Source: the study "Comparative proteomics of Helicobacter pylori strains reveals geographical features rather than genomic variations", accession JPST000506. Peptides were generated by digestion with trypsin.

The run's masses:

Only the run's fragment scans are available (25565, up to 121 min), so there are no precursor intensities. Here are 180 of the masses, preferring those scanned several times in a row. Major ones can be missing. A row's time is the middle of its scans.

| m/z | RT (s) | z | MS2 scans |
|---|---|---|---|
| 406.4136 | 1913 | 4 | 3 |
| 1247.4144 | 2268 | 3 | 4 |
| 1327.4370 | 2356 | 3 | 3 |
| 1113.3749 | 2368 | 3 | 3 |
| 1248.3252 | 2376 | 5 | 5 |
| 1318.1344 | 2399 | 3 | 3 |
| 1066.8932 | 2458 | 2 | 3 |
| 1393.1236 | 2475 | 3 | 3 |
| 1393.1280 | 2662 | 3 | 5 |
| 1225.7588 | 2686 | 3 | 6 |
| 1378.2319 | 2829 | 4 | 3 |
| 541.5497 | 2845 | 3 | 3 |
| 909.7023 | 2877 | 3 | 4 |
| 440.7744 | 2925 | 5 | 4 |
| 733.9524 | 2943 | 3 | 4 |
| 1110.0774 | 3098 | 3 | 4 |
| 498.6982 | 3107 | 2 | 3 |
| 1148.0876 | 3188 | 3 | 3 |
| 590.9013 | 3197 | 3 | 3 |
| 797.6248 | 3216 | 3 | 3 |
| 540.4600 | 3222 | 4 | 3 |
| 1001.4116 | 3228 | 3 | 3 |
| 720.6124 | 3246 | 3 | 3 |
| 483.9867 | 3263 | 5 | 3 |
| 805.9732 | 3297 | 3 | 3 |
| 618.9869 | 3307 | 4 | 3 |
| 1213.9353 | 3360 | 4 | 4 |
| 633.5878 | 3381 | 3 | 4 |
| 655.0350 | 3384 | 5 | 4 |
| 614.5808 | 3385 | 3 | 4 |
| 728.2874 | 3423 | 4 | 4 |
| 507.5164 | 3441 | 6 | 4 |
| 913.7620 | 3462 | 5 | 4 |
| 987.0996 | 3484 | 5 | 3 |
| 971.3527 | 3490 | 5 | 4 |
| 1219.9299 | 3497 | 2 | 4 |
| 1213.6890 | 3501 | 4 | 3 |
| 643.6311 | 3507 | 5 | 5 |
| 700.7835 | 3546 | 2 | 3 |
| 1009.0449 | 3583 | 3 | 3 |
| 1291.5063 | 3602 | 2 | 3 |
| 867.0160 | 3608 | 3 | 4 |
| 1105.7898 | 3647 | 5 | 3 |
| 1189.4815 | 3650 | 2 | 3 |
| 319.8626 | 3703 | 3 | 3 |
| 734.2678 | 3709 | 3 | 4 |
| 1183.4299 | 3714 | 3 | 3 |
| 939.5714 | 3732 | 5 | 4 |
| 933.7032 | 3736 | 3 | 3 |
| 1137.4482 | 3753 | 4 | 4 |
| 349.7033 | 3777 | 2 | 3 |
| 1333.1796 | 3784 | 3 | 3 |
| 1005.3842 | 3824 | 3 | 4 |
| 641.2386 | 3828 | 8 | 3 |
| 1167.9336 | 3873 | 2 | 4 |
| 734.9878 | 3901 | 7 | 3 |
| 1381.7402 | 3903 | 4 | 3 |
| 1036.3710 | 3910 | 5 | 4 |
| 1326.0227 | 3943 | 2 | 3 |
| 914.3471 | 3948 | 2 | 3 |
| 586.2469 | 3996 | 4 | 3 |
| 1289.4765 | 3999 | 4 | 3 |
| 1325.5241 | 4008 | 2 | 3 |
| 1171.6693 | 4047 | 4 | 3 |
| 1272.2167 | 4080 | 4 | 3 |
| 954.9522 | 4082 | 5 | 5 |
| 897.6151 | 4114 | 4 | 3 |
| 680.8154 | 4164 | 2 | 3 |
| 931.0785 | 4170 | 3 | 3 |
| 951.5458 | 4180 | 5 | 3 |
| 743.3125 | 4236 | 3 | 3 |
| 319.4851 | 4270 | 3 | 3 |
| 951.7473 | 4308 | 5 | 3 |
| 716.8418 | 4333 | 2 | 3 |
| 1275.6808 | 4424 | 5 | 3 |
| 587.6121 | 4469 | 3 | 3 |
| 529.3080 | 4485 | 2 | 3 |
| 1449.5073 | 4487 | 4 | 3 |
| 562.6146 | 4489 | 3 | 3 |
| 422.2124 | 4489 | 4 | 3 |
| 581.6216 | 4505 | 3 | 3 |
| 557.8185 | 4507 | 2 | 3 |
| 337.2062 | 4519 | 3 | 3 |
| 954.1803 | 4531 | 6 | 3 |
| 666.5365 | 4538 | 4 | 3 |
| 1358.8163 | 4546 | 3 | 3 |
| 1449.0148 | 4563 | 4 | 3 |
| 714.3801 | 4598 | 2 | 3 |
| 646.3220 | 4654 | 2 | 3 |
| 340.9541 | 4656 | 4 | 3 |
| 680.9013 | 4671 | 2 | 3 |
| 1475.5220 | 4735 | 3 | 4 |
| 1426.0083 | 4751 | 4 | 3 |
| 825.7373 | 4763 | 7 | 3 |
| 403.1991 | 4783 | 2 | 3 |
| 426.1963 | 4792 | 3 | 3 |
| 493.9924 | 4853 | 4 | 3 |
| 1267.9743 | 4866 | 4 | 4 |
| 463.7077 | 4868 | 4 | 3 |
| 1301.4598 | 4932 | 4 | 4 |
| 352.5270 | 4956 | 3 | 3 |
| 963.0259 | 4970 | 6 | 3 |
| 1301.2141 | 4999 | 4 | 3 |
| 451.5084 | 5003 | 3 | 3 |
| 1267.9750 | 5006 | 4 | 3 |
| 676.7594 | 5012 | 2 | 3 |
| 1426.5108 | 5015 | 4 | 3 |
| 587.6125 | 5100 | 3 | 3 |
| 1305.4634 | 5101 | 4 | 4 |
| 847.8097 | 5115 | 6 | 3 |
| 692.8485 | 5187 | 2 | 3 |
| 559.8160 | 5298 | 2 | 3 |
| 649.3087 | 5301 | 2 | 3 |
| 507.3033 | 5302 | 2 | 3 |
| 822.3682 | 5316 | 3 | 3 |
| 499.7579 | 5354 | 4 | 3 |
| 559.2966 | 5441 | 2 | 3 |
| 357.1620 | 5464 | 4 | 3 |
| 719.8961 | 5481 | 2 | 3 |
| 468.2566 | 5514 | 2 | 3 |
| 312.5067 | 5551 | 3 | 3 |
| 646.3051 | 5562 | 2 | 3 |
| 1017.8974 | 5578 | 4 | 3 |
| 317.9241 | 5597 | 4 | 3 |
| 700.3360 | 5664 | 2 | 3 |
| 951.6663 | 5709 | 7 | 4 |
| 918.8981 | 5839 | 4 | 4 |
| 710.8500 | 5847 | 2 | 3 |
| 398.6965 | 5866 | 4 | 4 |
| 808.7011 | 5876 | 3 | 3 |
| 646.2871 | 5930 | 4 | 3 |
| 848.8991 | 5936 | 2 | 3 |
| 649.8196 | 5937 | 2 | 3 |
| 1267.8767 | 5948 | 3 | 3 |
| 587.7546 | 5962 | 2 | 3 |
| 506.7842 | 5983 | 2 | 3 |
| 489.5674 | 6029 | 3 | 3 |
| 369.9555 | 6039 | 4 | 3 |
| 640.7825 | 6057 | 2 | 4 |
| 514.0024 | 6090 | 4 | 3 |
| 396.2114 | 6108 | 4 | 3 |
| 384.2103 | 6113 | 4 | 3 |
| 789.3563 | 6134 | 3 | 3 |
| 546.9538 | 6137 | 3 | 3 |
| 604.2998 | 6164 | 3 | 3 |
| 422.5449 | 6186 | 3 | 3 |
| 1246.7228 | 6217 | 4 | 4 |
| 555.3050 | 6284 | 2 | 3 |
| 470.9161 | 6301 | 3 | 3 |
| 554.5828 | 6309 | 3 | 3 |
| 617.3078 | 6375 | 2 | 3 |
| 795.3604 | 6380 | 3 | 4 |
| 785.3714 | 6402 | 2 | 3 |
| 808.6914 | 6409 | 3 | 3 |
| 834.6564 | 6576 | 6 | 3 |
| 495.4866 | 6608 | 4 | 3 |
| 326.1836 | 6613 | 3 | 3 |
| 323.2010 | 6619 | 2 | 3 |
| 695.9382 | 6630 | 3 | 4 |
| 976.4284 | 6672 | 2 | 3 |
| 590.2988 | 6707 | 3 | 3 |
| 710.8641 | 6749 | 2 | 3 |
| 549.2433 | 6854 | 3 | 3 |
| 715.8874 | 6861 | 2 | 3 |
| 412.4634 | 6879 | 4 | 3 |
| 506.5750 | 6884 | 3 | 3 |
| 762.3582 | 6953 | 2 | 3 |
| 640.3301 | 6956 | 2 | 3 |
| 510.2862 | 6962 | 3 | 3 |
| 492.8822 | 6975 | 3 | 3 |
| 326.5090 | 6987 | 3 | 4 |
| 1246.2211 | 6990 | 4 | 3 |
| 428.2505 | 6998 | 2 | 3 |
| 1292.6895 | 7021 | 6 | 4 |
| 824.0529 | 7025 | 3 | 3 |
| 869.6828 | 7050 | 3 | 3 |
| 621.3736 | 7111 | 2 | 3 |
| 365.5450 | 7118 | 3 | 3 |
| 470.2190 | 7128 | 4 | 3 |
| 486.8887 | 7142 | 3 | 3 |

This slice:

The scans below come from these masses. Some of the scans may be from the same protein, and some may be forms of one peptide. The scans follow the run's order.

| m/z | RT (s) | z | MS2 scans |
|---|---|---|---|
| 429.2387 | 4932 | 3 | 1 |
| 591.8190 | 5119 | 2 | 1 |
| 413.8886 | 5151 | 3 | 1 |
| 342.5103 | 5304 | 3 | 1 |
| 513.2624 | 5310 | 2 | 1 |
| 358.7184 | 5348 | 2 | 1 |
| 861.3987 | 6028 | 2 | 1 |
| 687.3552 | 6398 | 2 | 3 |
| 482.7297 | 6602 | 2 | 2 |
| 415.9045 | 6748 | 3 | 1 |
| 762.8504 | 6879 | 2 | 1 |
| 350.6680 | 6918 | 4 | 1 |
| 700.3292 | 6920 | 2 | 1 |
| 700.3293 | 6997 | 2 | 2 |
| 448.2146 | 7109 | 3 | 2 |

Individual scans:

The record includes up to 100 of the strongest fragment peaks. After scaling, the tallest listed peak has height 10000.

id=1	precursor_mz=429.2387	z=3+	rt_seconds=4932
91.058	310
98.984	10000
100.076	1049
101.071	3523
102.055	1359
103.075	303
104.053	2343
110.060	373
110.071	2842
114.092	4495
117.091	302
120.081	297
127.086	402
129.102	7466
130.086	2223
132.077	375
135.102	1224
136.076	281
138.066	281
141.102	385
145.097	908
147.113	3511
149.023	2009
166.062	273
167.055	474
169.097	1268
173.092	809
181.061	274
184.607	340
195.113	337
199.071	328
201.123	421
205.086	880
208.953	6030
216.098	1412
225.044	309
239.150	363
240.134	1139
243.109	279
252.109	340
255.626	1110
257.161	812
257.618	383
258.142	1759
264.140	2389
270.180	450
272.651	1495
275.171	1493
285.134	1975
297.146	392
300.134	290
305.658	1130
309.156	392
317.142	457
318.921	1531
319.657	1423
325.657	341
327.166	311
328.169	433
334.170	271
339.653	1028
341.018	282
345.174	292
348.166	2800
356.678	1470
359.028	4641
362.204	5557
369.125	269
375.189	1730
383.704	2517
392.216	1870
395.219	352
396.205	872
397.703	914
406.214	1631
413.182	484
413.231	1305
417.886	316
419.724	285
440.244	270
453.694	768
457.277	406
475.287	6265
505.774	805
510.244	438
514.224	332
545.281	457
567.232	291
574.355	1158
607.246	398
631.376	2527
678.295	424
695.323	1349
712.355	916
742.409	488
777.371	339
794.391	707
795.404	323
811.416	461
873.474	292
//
Fragment assignments: 147.11 [y1 +K]; 275.17 [y2 +Q]; 362.20 [y3 +S]; 475.29 [y4 +I]; 574.36 [y5 +V]; 631.38 [y6 +G]; 873.47 [y8 +NQ]; 505.77 [y9++ +H]; 413.23 [b3 +KFH]; 264.14 [b4++ +N]; 328.17 [b5++ +Q]; 712.36 [b6 +G]; 356.68 [b6++]; 811.42 [b7 +V]; 406.21 [b7++]; 129.10 [y1-H2O]; 130.09 [y1-NH3]; 257.16 [y2-H2O]; 258.14 [y2-NH3]; 345.17 [y3-NH3]; 173.09 [y3-NH3++]; 457.28 [y4-H2O]; 742.41 [y7-NH3]; 395.22 [b3-H2O]; 396.21 [b3-NH3]; 510.24 [b4-NH3]; 255.63 [b4-NH3++]; 319.66 [b5-NH3++]; 695.32 [b6-NH3]; 348.17 [b6-NH3++]; 794.39 [b7-NH3]; 397.70 [b7-NH3++]; 270.18 [int(GVI)]; 101.07 [imm(Q)]; 110.07 [imm(H)]; 120.08 [imm(F)]
Putative peptide: KFHNQGVISQK 99%
From: Outer membrane protein (BB432_06230, A0AAX0RK04)

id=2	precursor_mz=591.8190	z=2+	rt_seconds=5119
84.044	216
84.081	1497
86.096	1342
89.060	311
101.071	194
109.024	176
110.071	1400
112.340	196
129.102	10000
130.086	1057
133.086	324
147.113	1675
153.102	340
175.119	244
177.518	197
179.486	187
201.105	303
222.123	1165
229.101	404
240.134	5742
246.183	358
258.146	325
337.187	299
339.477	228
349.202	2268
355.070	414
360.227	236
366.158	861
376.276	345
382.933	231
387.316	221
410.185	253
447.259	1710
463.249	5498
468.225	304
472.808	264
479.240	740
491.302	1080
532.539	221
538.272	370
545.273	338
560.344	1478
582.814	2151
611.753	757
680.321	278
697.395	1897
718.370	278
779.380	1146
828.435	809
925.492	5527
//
Fragment assignments: 147.11 [y1 +K]; 246.18 [y2 +V]; 360.23 [y3 +N]; 447.26 [y4 +S]; 560.34 [y5 +I]; 697.40 [y6 +H]; 349.20 [y6++]; 828.44 [y7 +M]; 925.49 [y8 +P]; 463.25 [y8++]; 258.15 [b2 +EK]; 129.10 [y1-H2O]; 130.09 [y1-NH3]; 240.13 [b2-H2O]; 337.19 [b3-H2O]; 468.23 [b4-H2O]; 718.37 [b6-H2O]; 582.81 [precursor-H2O++]; 201.11 [int(PM-CO)]; 229.10 [int(PM)]; 366.16 [int(PMH)]; 479.24 [int(PMHI)]; 680.32 [int(PMHISN)]; 84.04 [imm(E-H2O)]; 84.08 [imm(K-NH3)]; 86.10 [imm(L/I)]; 110.07 [imm(H)]
Putative peptide: EKPMHISNVK 99%
From: Large ribosomal subunit protein uL24 (rplX, P56049)

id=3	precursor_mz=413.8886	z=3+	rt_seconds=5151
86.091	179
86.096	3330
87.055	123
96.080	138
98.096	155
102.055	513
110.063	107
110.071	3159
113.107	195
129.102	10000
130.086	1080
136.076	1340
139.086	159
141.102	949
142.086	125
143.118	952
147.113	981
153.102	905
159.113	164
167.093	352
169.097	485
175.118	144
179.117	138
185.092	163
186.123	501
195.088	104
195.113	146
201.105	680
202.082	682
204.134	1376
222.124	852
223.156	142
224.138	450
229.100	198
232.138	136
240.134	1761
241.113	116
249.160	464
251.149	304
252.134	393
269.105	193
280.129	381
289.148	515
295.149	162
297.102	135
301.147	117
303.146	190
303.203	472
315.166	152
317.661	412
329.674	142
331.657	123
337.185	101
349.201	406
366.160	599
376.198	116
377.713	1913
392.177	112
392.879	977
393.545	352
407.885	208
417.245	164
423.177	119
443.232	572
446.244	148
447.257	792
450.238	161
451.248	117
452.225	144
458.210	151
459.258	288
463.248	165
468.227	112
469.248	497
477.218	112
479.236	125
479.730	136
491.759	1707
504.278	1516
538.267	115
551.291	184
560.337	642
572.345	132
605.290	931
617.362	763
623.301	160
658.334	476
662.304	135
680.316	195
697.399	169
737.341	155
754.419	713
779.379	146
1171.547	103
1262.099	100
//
Fragment assignments: nothing assigned
Putative peptide: unidentified

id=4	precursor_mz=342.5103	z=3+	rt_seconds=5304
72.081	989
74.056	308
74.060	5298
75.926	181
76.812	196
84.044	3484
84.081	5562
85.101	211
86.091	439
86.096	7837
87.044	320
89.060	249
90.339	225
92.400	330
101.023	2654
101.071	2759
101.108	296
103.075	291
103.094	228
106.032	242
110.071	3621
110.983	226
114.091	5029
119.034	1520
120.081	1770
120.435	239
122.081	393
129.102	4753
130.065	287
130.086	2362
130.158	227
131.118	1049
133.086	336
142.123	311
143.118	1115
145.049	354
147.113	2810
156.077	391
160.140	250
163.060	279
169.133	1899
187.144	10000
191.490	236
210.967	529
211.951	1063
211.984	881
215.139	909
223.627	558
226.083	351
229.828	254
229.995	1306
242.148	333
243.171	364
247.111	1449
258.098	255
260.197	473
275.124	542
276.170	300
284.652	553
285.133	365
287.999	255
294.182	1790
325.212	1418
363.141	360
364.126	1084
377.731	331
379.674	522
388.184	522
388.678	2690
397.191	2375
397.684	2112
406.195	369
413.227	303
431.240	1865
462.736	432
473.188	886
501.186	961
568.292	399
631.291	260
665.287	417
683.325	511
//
Fragment assignments: 147.11 [y1 +K]; 74.06 [y1++]; 294.18 [y2 +F]; 431.24 [y3 +H]; 568.29 [y4 +H]; 284.65 [y4++]; 683.33 [y5 +D]; 406.20 [y6++ +Q]; 462.74 [y7++ +L]; 215.14 [b2 +TL]; 129.10 [y1-H2O]; 130.09 [y1-NH3]; 276.17 [y2-H2O]; 413.23 [y3-H2O]; 397.19 [y6-H2O++]; 397.68 [y6-NH3++]; 187.14 [a2]; 242.15 [int(LQ)]; 275.12 [int(HH)]; 285.13 [int(HF)]; 84.04 [imm(Q-NH3)]; 84.08 [imm(K-NH3)]; 86.10 [imm(L/I)]; 101.07 [imm(Q)]; 101.11 [imm(K)]; 110.07 [imm(H)]; 120.08 [imm(F)]
Putative peptide: TLQDHHFK 99%
From: Uroporphyrinogen-III synthase (HG562_05995, A0AAE7TRF2)

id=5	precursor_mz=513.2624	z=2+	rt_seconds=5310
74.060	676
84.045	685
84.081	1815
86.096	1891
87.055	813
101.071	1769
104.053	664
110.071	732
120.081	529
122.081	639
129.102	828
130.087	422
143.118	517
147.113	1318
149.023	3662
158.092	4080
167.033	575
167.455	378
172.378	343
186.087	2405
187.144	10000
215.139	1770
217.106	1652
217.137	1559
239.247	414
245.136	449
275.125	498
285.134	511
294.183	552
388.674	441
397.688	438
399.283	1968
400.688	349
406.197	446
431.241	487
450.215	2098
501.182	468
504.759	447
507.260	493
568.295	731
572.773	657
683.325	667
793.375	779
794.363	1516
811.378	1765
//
The same neutral mass as scan 4, in a different charge state and at about the same time. Recurring here: scan 4's b2, y1, y2, y3, y4, y5 and y6++.
Fragment assignments: 147.11 [y1 +K]; 294.18 [y2 +F]; 431.24 [y3 +H]; 568.30 [y4 +H]; 683.33 [y5 +D]; 811.38 [y6 +Q]; 406.20 [y6++]; 215.14 [b2 +TL]; 129.10 [y1-H2O]; 130.09 [y1-NH3]; 793.38 [y6-H2O]; 794.36 [y6-NH3]; 74.06 [a1]; 187.14 [a2]; 275.13 [int(HH)]; 285.13 [int(HF)]; 84.05 [imm(Q-NH3)]; 84.08 [imm(K-NH3)]; 86.10 [imm(L/I)]; 101.07 [imm(Q)]; 110.07 [imm(H)]; 120.08 [imm(F)]
Putative peptide: TLQDHHFK 99%
From: Uroporphyrinogen-III synthase (HG562_05995, A0AAE7TRF2)

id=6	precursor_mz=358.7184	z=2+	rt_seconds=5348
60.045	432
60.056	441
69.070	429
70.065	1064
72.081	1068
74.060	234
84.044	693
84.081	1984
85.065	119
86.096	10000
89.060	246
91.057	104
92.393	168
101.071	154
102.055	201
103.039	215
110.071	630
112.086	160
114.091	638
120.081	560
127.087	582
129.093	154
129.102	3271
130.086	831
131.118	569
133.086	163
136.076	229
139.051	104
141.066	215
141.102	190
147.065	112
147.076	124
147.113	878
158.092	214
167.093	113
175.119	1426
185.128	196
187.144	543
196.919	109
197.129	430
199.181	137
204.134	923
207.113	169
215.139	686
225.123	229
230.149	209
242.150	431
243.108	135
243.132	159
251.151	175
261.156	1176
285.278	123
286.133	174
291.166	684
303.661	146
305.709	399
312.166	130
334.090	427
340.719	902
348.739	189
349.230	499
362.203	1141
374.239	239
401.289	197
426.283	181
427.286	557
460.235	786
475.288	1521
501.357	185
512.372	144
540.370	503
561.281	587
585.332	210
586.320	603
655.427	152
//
Fragment assignments: 147.11 [y1 +K]; 204.13 [y2 +G]; 261.16 [y3 +G]; 374.24 [y4 +I]; 475.29 [y5 +T]; 242.15 [b2 +IQ]; 129.10 [y1-H2O]; 130.09 [y1-NH3]; 585.33 [y6-H2O]; 586.32 [y6-NH3]; 225.12 [b2-NH3]; 74.06 [imm(T)]; 84.04 [imm(Q-NH3)]; 84.08 [imm(K-NH3)]; 86.10 [imm(L/I)]; 101.07 [imm(Q)]
Putative peptide: IQTIGGK 98%
From: Outer membrane protein (BB432_06230, A0AAX0RK04)

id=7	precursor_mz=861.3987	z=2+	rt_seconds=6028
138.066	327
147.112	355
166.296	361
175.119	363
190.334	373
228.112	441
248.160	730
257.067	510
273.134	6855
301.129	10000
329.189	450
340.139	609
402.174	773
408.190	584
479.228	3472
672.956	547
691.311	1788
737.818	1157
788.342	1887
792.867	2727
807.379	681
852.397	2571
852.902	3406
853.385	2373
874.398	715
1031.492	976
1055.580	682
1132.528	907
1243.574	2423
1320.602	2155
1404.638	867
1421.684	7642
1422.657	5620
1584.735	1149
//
Fragment assignments: 147.11 [y1 +K]; 248.16 [y2 +T]; 408.19 [y3 +C(+57.02)]; 479.23 [y4 +A]; 691.31 [y6 +PD]; 1132.53 [y10]; 1320.60 [y12 +ST]; 1421.68 [y13 +T]; 1584.74 [y14 +Y]; 792.87 [y14++]; 301.13 [b2 +HY]; 402.17 [b3 +T]; 1031.49 [b9]; 1243.57 [b11 +PD]; 737.82 [b13++ +AC(+57.02)]; 788.34 [b14++ +T]; 1404.64 [y13-NH3]; 273.13 [a2]; 852.40 [precursor-H2O++]; 852.90 [precursor-NH3++]
Putative peptide: HYTSTGVREPDAC(+57.02)TK 99%
From: Alginate lyase (B0X64_03130, A0A2A6YM26)

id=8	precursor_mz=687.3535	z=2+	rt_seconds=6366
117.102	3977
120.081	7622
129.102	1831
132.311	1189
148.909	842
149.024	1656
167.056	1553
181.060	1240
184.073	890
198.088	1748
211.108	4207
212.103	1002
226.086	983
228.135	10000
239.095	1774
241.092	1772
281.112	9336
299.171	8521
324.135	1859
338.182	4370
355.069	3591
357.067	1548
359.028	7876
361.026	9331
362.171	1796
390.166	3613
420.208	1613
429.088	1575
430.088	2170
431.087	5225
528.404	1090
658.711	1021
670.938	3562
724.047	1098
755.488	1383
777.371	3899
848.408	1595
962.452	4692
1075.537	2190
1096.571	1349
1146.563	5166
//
Fragment assignments: 420.21 [y4]; 777.37 [y7 +TQQ]; 848.41 [y8 +A]; 962.45 [y9 +N]; 1075.54 [y10 +L]; 1146.56 [y11 +A]; 228.14 [b2 +VQ]; 299.17 [b3 +A]; 129.10 [y1-H2O]; 211.11 [b2-NH3]
Putative peptide: VQALNATQQN(+0.98)SAK 85%
From: Protein disulfide-isomerase DsbK (dsbK, A0A7K1NYD7)

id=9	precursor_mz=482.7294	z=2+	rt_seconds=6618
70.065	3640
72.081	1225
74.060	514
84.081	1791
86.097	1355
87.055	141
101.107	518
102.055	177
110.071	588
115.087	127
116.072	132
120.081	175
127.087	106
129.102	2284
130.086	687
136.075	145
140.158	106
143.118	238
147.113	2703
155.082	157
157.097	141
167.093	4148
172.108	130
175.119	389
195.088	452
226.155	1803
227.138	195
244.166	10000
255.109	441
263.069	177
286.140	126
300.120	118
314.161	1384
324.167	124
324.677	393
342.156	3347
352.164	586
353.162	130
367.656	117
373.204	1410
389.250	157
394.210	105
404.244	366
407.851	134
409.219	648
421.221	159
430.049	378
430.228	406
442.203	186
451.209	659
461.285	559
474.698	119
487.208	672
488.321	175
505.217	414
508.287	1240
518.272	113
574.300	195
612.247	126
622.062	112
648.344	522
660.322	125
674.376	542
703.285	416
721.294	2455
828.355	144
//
Fragment assignments: 147.11 [y1 +K]; 244.17 [y2 +P]; 195.09 [b1 +(+57.02)-H]; 342.16 [b2 +F]; 505.22 [b3 +Y]; 721.29 [b5 +TD]; 129.10 [y1-H2O]; 130.09 [y1-NH3]; 226.16 [y2-H2O]; 227.14 [y2-NH3]; 487.21 [b3-H2O]; 703.29 [b5-H2O]; 167.09 [a1]; 314.16 [a2]; 70.07 [imm(P)]; 74.06 [imm(T)]; 84.08 [imm(K-NH3)]; 101.11 [imm(K)]; 110.07 [imm(H)]; 120.08 [imm(F)]; 136.08 [imm(Y)]
Putative peptide: (+57.02)-HFYTDPK 70%; alternatively H(+57.02)FYTDPK 20%
From: Alcohol dehydrogenase (BIZ48_05780, A0A1Q9J8M6)

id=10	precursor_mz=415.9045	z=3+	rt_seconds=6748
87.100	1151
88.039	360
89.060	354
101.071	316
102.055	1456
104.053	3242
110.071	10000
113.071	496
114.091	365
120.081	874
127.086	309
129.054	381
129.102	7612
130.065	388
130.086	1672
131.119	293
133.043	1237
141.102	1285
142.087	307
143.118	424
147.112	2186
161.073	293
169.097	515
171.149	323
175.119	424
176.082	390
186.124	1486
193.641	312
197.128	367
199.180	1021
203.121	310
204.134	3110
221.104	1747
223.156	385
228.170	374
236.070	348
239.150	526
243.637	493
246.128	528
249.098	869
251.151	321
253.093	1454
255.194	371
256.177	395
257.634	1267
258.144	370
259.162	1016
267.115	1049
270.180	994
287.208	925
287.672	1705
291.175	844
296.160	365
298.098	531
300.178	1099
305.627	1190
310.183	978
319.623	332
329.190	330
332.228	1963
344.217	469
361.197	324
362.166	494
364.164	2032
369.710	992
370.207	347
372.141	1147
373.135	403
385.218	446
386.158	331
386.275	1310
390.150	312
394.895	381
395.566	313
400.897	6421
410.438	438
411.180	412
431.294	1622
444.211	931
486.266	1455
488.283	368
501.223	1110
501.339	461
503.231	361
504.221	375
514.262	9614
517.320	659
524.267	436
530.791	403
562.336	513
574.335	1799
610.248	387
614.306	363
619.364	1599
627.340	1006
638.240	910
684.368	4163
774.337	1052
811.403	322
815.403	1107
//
Fragment assignments: 147.11 [y1 +K]; 332.23 [y2 +K(+57.02)]; 431.29 [y3 +V]; 562.34 [y4 +M]; 619.36 [y5 +G]; 310.18 [y5++]; 256.18 [b2 +VR]; 385.22 [b3 +E]; 514.26 [b4 +E]; 257.63 [b4++]; 627.34 [b5 +L]; 684.37 [b6 +G]; 815.40 [b7 +M]; 129.10 [y1-H2O]; 130.09 [y1-NH3]; 239.15 [b2-NH3]; 120.08 [b2-NH3++]; 486.27 [a4]; 102.06 [imm(E)]; 104.05 [imm(M)]
Putative peptide: VREELGMVK(+57.02)K 75%
From: LPP20 lipoprotein (lpp20, P0A0V0), if the peptide is right

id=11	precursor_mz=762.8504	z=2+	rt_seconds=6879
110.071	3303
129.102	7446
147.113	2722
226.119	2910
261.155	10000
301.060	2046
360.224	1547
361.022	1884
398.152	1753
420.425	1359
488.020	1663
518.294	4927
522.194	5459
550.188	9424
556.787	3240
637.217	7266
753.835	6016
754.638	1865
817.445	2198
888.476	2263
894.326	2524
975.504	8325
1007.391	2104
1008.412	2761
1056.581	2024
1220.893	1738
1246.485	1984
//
Fragment assignments: 147.11 [y1 +K]; 261.16 [y2 +N]; 360.22 [y3 +V]; 518.29 [y5 +GT]; 817.45 [y8 +EGL]; 888.48 [y9 +A]; 975.50 [y10 +S]; 556.79 [y11++ +H]; 550.19 [b5]; 637.22 [b6 +S]; 894.33 [b9 +AEG]; 1007.39 [b10 +L]; 129.10 [y1-H2O]; 522.19 [a5]; 753.84 [precursor-H2O++]; 110.07 [imm(H)]
Putative peptide: N(-17.03)GEEHSAEGLGTVNK 70%
From: a variant or close relative of Hemolysin (F7218_05725, A0A1Q2RUL0), if the peptide is right

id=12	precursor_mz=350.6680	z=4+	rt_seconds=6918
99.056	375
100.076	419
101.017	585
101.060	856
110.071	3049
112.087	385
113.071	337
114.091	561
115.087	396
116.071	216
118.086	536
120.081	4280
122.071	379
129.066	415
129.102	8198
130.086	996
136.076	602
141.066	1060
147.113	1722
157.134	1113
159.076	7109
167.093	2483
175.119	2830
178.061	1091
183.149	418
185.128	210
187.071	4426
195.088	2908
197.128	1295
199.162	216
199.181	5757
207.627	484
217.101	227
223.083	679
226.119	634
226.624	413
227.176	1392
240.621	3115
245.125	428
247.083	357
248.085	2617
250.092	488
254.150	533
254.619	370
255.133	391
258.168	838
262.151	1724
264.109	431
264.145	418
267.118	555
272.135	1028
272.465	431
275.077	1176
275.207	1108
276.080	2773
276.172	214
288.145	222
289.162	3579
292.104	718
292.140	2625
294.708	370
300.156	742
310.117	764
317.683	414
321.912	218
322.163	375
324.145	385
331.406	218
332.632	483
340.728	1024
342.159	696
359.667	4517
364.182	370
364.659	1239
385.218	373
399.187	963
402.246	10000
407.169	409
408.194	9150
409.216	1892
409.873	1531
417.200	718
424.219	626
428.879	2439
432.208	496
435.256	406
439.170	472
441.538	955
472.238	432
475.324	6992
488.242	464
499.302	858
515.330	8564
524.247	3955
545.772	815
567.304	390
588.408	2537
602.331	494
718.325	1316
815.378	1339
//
Fragment assignments: 175.12 [y1 +R]; 262.15 [y2 +S]; 409.22 [y3 +F]; 524.25 [y4 +D]; 718.33 [y5 +H(+57.02)]; 359.67 [y5++]; 815.38 [y6 +P]; 408.19 [y6++]; 272.47 [y6+++]; 472.24 [y7++ +K]; 545.77 [y8++ +F]; 364.18 [y8+++]; 409.87 [y9+++ +H]; 428.88 [y10+++ +G]; 321.91 [y10++++]; 310.12 [b3 +DGH]; 245.13 [y2-NH3]; 399.19 [y6-H2O++]; 292.10 [b3-H2O]; 439.17 [b4-H2O]; 342.16 [int(GHF)]; 407.17 [int(PH(+57.02)D)]; 567.30 [int(FKPH(+57.02))]; 110.07 [imm(H)]; 112.09 [imm(R-NH3)]; 120.08 [imm(F)]
Putative peptide: DGHFKPH(+57.02)DFSR 75%
From: Alcohol dehydrogenase (BIZ48_05780, A0A1Q9J8M6), if the peptide is right

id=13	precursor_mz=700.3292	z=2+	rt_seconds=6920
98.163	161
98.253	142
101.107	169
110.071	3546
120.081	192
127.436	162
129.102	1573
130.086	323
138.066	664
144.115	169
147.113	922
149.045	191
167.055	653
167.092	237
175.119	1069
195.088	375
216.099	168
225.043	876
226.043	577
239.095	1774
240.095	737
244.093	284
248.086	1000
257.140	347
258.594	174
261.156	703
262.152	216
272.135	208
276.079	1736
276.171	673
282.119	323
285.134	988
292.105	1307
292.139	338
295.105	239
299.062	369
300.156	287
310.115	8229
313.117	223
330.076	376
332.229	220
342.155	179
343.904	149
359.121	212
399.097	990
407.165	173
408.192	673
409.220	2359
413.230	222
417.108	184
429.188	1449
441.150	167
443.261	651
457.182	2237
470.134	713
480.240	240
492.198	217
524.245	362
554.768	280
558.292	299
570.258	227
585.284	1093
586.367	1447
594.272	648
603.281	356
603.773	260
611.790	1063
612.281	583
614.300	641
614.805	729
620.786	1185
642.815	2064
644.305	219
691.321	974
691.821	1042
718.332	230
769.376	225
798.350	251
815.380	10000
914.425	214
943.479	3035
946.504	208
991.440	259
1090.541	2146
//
Fragment assignments: 175.12 [y1 +R]; 262.15 [y2 +S]; 409.22 [y3 +F]; 524.25 [y4 +D]; 718.33 [y5 +H(+57.02)]; 815.38 [y6 +P]; 408.19 [y6++]; 943.48 [y7 +K]; 1090.54 [y8 +F]; 614.30 [y9++ +H]; 642.82 [y10++ +G]; 310.12 [b3 +DGH]; 457.18 [b4 +F]; 585.28 [b5 +K]; 991.44 [b8 +PH(+57.02)D]; 798.35 [y6-NH3]; 292.11 [b3-H2O]; 282.12 [a3]; 429.19 [a4]; 691.32 [precursor-H2O++]; 691.82 [precursor-NH3++]; 167.09 [int(GH-CO)]; 195.09 [int(GH)]; 257.14 [int(HF-CO)]; 276.17 [int(FK)]; 285.13 [int(HF)]; 292.14 [int(PH(+57.02))]; 342.16 [int(GHF)]; 407.17 [int(PH(+57.02)D)]; 413.23 [int(HFK)]; 101.11 [imm(K)]; 110.07 [imm(H)]; 120.08 [imm(F)]; 614.81 [y9++ isotope]
Putative peptide: DGHFKPH(+57.02)DFSR 75%
From: Alcohol dehydrogenase (BIZ48_05780, A0A1Q9J8M6), if the peptide is right

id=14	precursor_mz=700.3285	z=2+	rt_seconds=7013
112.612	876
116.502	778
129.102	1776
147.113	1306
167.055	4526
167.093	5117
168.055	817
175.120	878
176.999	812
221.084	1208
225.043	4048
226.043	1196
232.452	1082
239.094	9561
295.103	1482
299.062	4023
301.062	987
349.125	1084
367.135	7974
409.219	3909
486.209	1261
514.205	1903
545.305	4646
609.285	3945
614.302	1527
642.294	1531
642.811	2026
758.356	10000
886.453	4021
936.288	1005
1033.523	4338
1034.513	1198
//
Fragment assignments: 175.12 [y1 +R]; 409.22 [y3 +FS]; 758.36 [y6 +PHD]; 886.45 [y7 +K]; 1033.52 [y8 +F]; 614.30 [y9++ +H(+57.02)]; 642.81 [y10++ +G]; 367.14 [b3 +DGH(+57.02)]; 514.21 [b4 +F]; 642.29 [b5 +K]; 349.13 [b3-H2O]; 486.21 [a4]
Putative peptide: DGH(+57.02)FKPHDFSR 70%
From: Alcohol dehydrogenase (BIZ48_05780, A0A1Q9J8M6), if the peptide is right

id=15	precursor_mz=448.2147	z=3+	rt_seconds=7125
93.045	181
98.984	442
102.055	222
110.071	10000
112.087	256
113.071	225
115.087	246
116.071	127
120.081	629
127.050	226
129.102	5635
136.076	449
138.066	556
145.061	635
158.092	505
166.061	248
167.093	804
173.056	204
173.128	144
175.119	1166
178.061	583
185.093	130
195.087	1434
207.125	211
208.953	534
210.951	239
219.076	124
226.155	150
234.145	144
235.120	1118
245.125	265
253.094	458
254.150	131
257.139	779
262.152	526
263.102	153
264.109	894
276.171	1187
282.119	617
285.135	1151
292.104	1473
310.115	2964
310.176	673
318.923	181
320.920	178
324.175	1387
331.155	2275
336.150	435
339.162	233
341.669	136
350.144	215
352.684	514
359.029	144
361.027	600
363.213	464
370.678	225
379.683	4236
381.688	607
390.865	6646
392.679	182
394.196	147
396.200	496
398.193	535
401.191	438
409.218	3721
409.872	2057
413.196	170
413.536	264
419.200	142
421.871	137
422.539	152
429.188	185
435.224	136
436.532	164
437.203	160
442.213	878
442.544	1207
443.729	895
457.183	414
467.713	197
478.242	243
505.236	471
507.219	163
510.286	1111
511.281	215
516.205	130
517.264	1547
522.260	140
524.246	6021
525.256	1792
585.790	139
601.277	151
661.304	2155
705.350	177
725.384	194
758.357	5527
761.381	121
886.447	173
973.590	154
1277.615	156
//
Fragment assignments: 175.12 [y1 +R]; 262.15 [y2 +S]; 409.22 [y3 +F]; 524.25 [y4 +D]; 661.30 [y5 +H]; 331.16 [y5++]; 758.36 [y6 +P]; 379.68 [y6++]; 886.45 [y7 +K]; 443.73 [y7++]; 517.26 [y8++ +F]; 585.79 [y9++ +H]; 390.87 [y9+++]; 409.87 [y10+++ +G]; 173.06 [b2 +DG]; 310.12 [b3 +H]; 457.18 [b4 +F]; 341.67 [b6++ +KP]; 467.71 [b8++ +HD]; 158.09 [y1-NH3]; 245.13 [y2-NH3]; 507.22 [y4-NH3]; 370.68 [y6-H2O++]; 292.10 [b3-H2O]; 401.19 [b7-H2O++]; 145.06 [a2]; 282.12 [a3]; 429.19 [a4]; 442.21 [precursor-H2O+++]; 167.09 [int(GH-CO)]; 195.09 [int(GH)]; 207.13 [int(PH-CO)]; 226.16 [int(KP)]; 235.12 [int(PH)]; 253.09 [int(HD)]; 257.14 [int(HF-CO)]; 263.10 [int(DF)]; 276.17 [int(FK)]; 285.14 [int(HF)]; 350.14 [int(PHD)]; 363.21 [int(KPH)]; 478.24 [int(KPHD)]; 110.07 [imm(H)]; 112.09 [imm(R-NH3)]; 120.08 [imm(F)]; 442.54 [precursor-H2O+++ isotope]
Putative peptide: DGHFKPHDFSR 99%
From: Alcohol dehydrogenase (BIZ48_05780, A0A1Q9J8M6)

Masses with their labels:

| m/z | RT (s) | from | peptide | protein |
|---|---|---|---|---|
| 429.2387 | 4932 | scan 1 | KFHNQGVISQK | Outer membrane protein (A0AAX0RK04) |
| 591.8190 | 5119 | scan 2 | EKPMHISNVK | rplX |
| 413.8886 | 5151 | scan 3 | unknown | - |
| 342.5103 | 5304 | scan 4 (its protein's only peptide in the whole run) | TLQDHHFK | Uroporphyrinogen-III synthase (A0AAE7TRF2) (rests on one peptide) |
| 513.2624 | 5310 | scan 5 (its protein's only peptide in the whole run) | TLQDHHFK | Uroporphyrinogen-III synthase (A0AAE7TRF2) (rests on one peptide) |
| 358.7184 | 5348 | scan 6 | IQTIGGK | Outer membrane protein (A0AAX0RK04) |
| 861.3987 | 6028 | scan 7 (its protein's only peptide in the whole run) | HYTSTGVREPDAC(+57.02)TK | Alginate lyase (A0A2A6YM26) (rests on one peptide) |
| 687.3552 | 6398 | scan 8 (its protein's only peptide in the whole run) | VQALNATQQN(+0.98)SAK | dsbK (rests on one peptide) |
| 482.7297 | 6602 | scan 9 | (+57.02)-HFYTDPK (site uncertain) | Alcohol dehydrogenase (A0A1Q9J8M6) |
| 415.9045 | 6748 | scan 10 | VREELGMVK(+57.02)K (uncertain) | lpp20, if the peptide is right |
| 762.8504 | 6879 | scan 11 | N(-17.03)GEEHSAEGLGTVNK (uncertain) | a variant or close relative of Hemolysin (A0A1Q2RUL0), if the peptide is right |
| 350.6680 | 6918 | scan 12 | DGHFKPH(+57.02)DFSR (uncertain) | Alcohol dehydrogenase (A0A1Q9J8M6), if the peptide is right |
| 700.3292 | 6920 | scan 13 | DGHFKPH(+57.02)DFSR (uncertain) | Alcohol dehydrogenase (A0A1Q9J8M6), if the peptide is right |
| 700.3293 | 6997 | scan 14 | DGH(+57.02)FKPHDFSR (uncertain) | Alcohol dehydrogenase (A0A1Q9J8M6), if the peptide is right |
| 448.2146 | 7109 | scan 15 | DGHFKPHDFSR | Alcohol dehydrogenase (A0A1Q9J8M6) |

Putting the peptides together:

- Scans 1 and 6: 2 peptides of Outer membrane protein (BB432_06230, A0AAX0RK04). These scans cover residues 465-471 and 1187-1197 of its 1236 residues.
- Scans 9 and 15: 2 peptides of Alcohol dehydrogenase (BIZ48_05780, A0A1Q9J8M6). These scans cover residues 14-24 and 223-229 of its 348 residues. Scans 12, 13 and 14 may belong here too.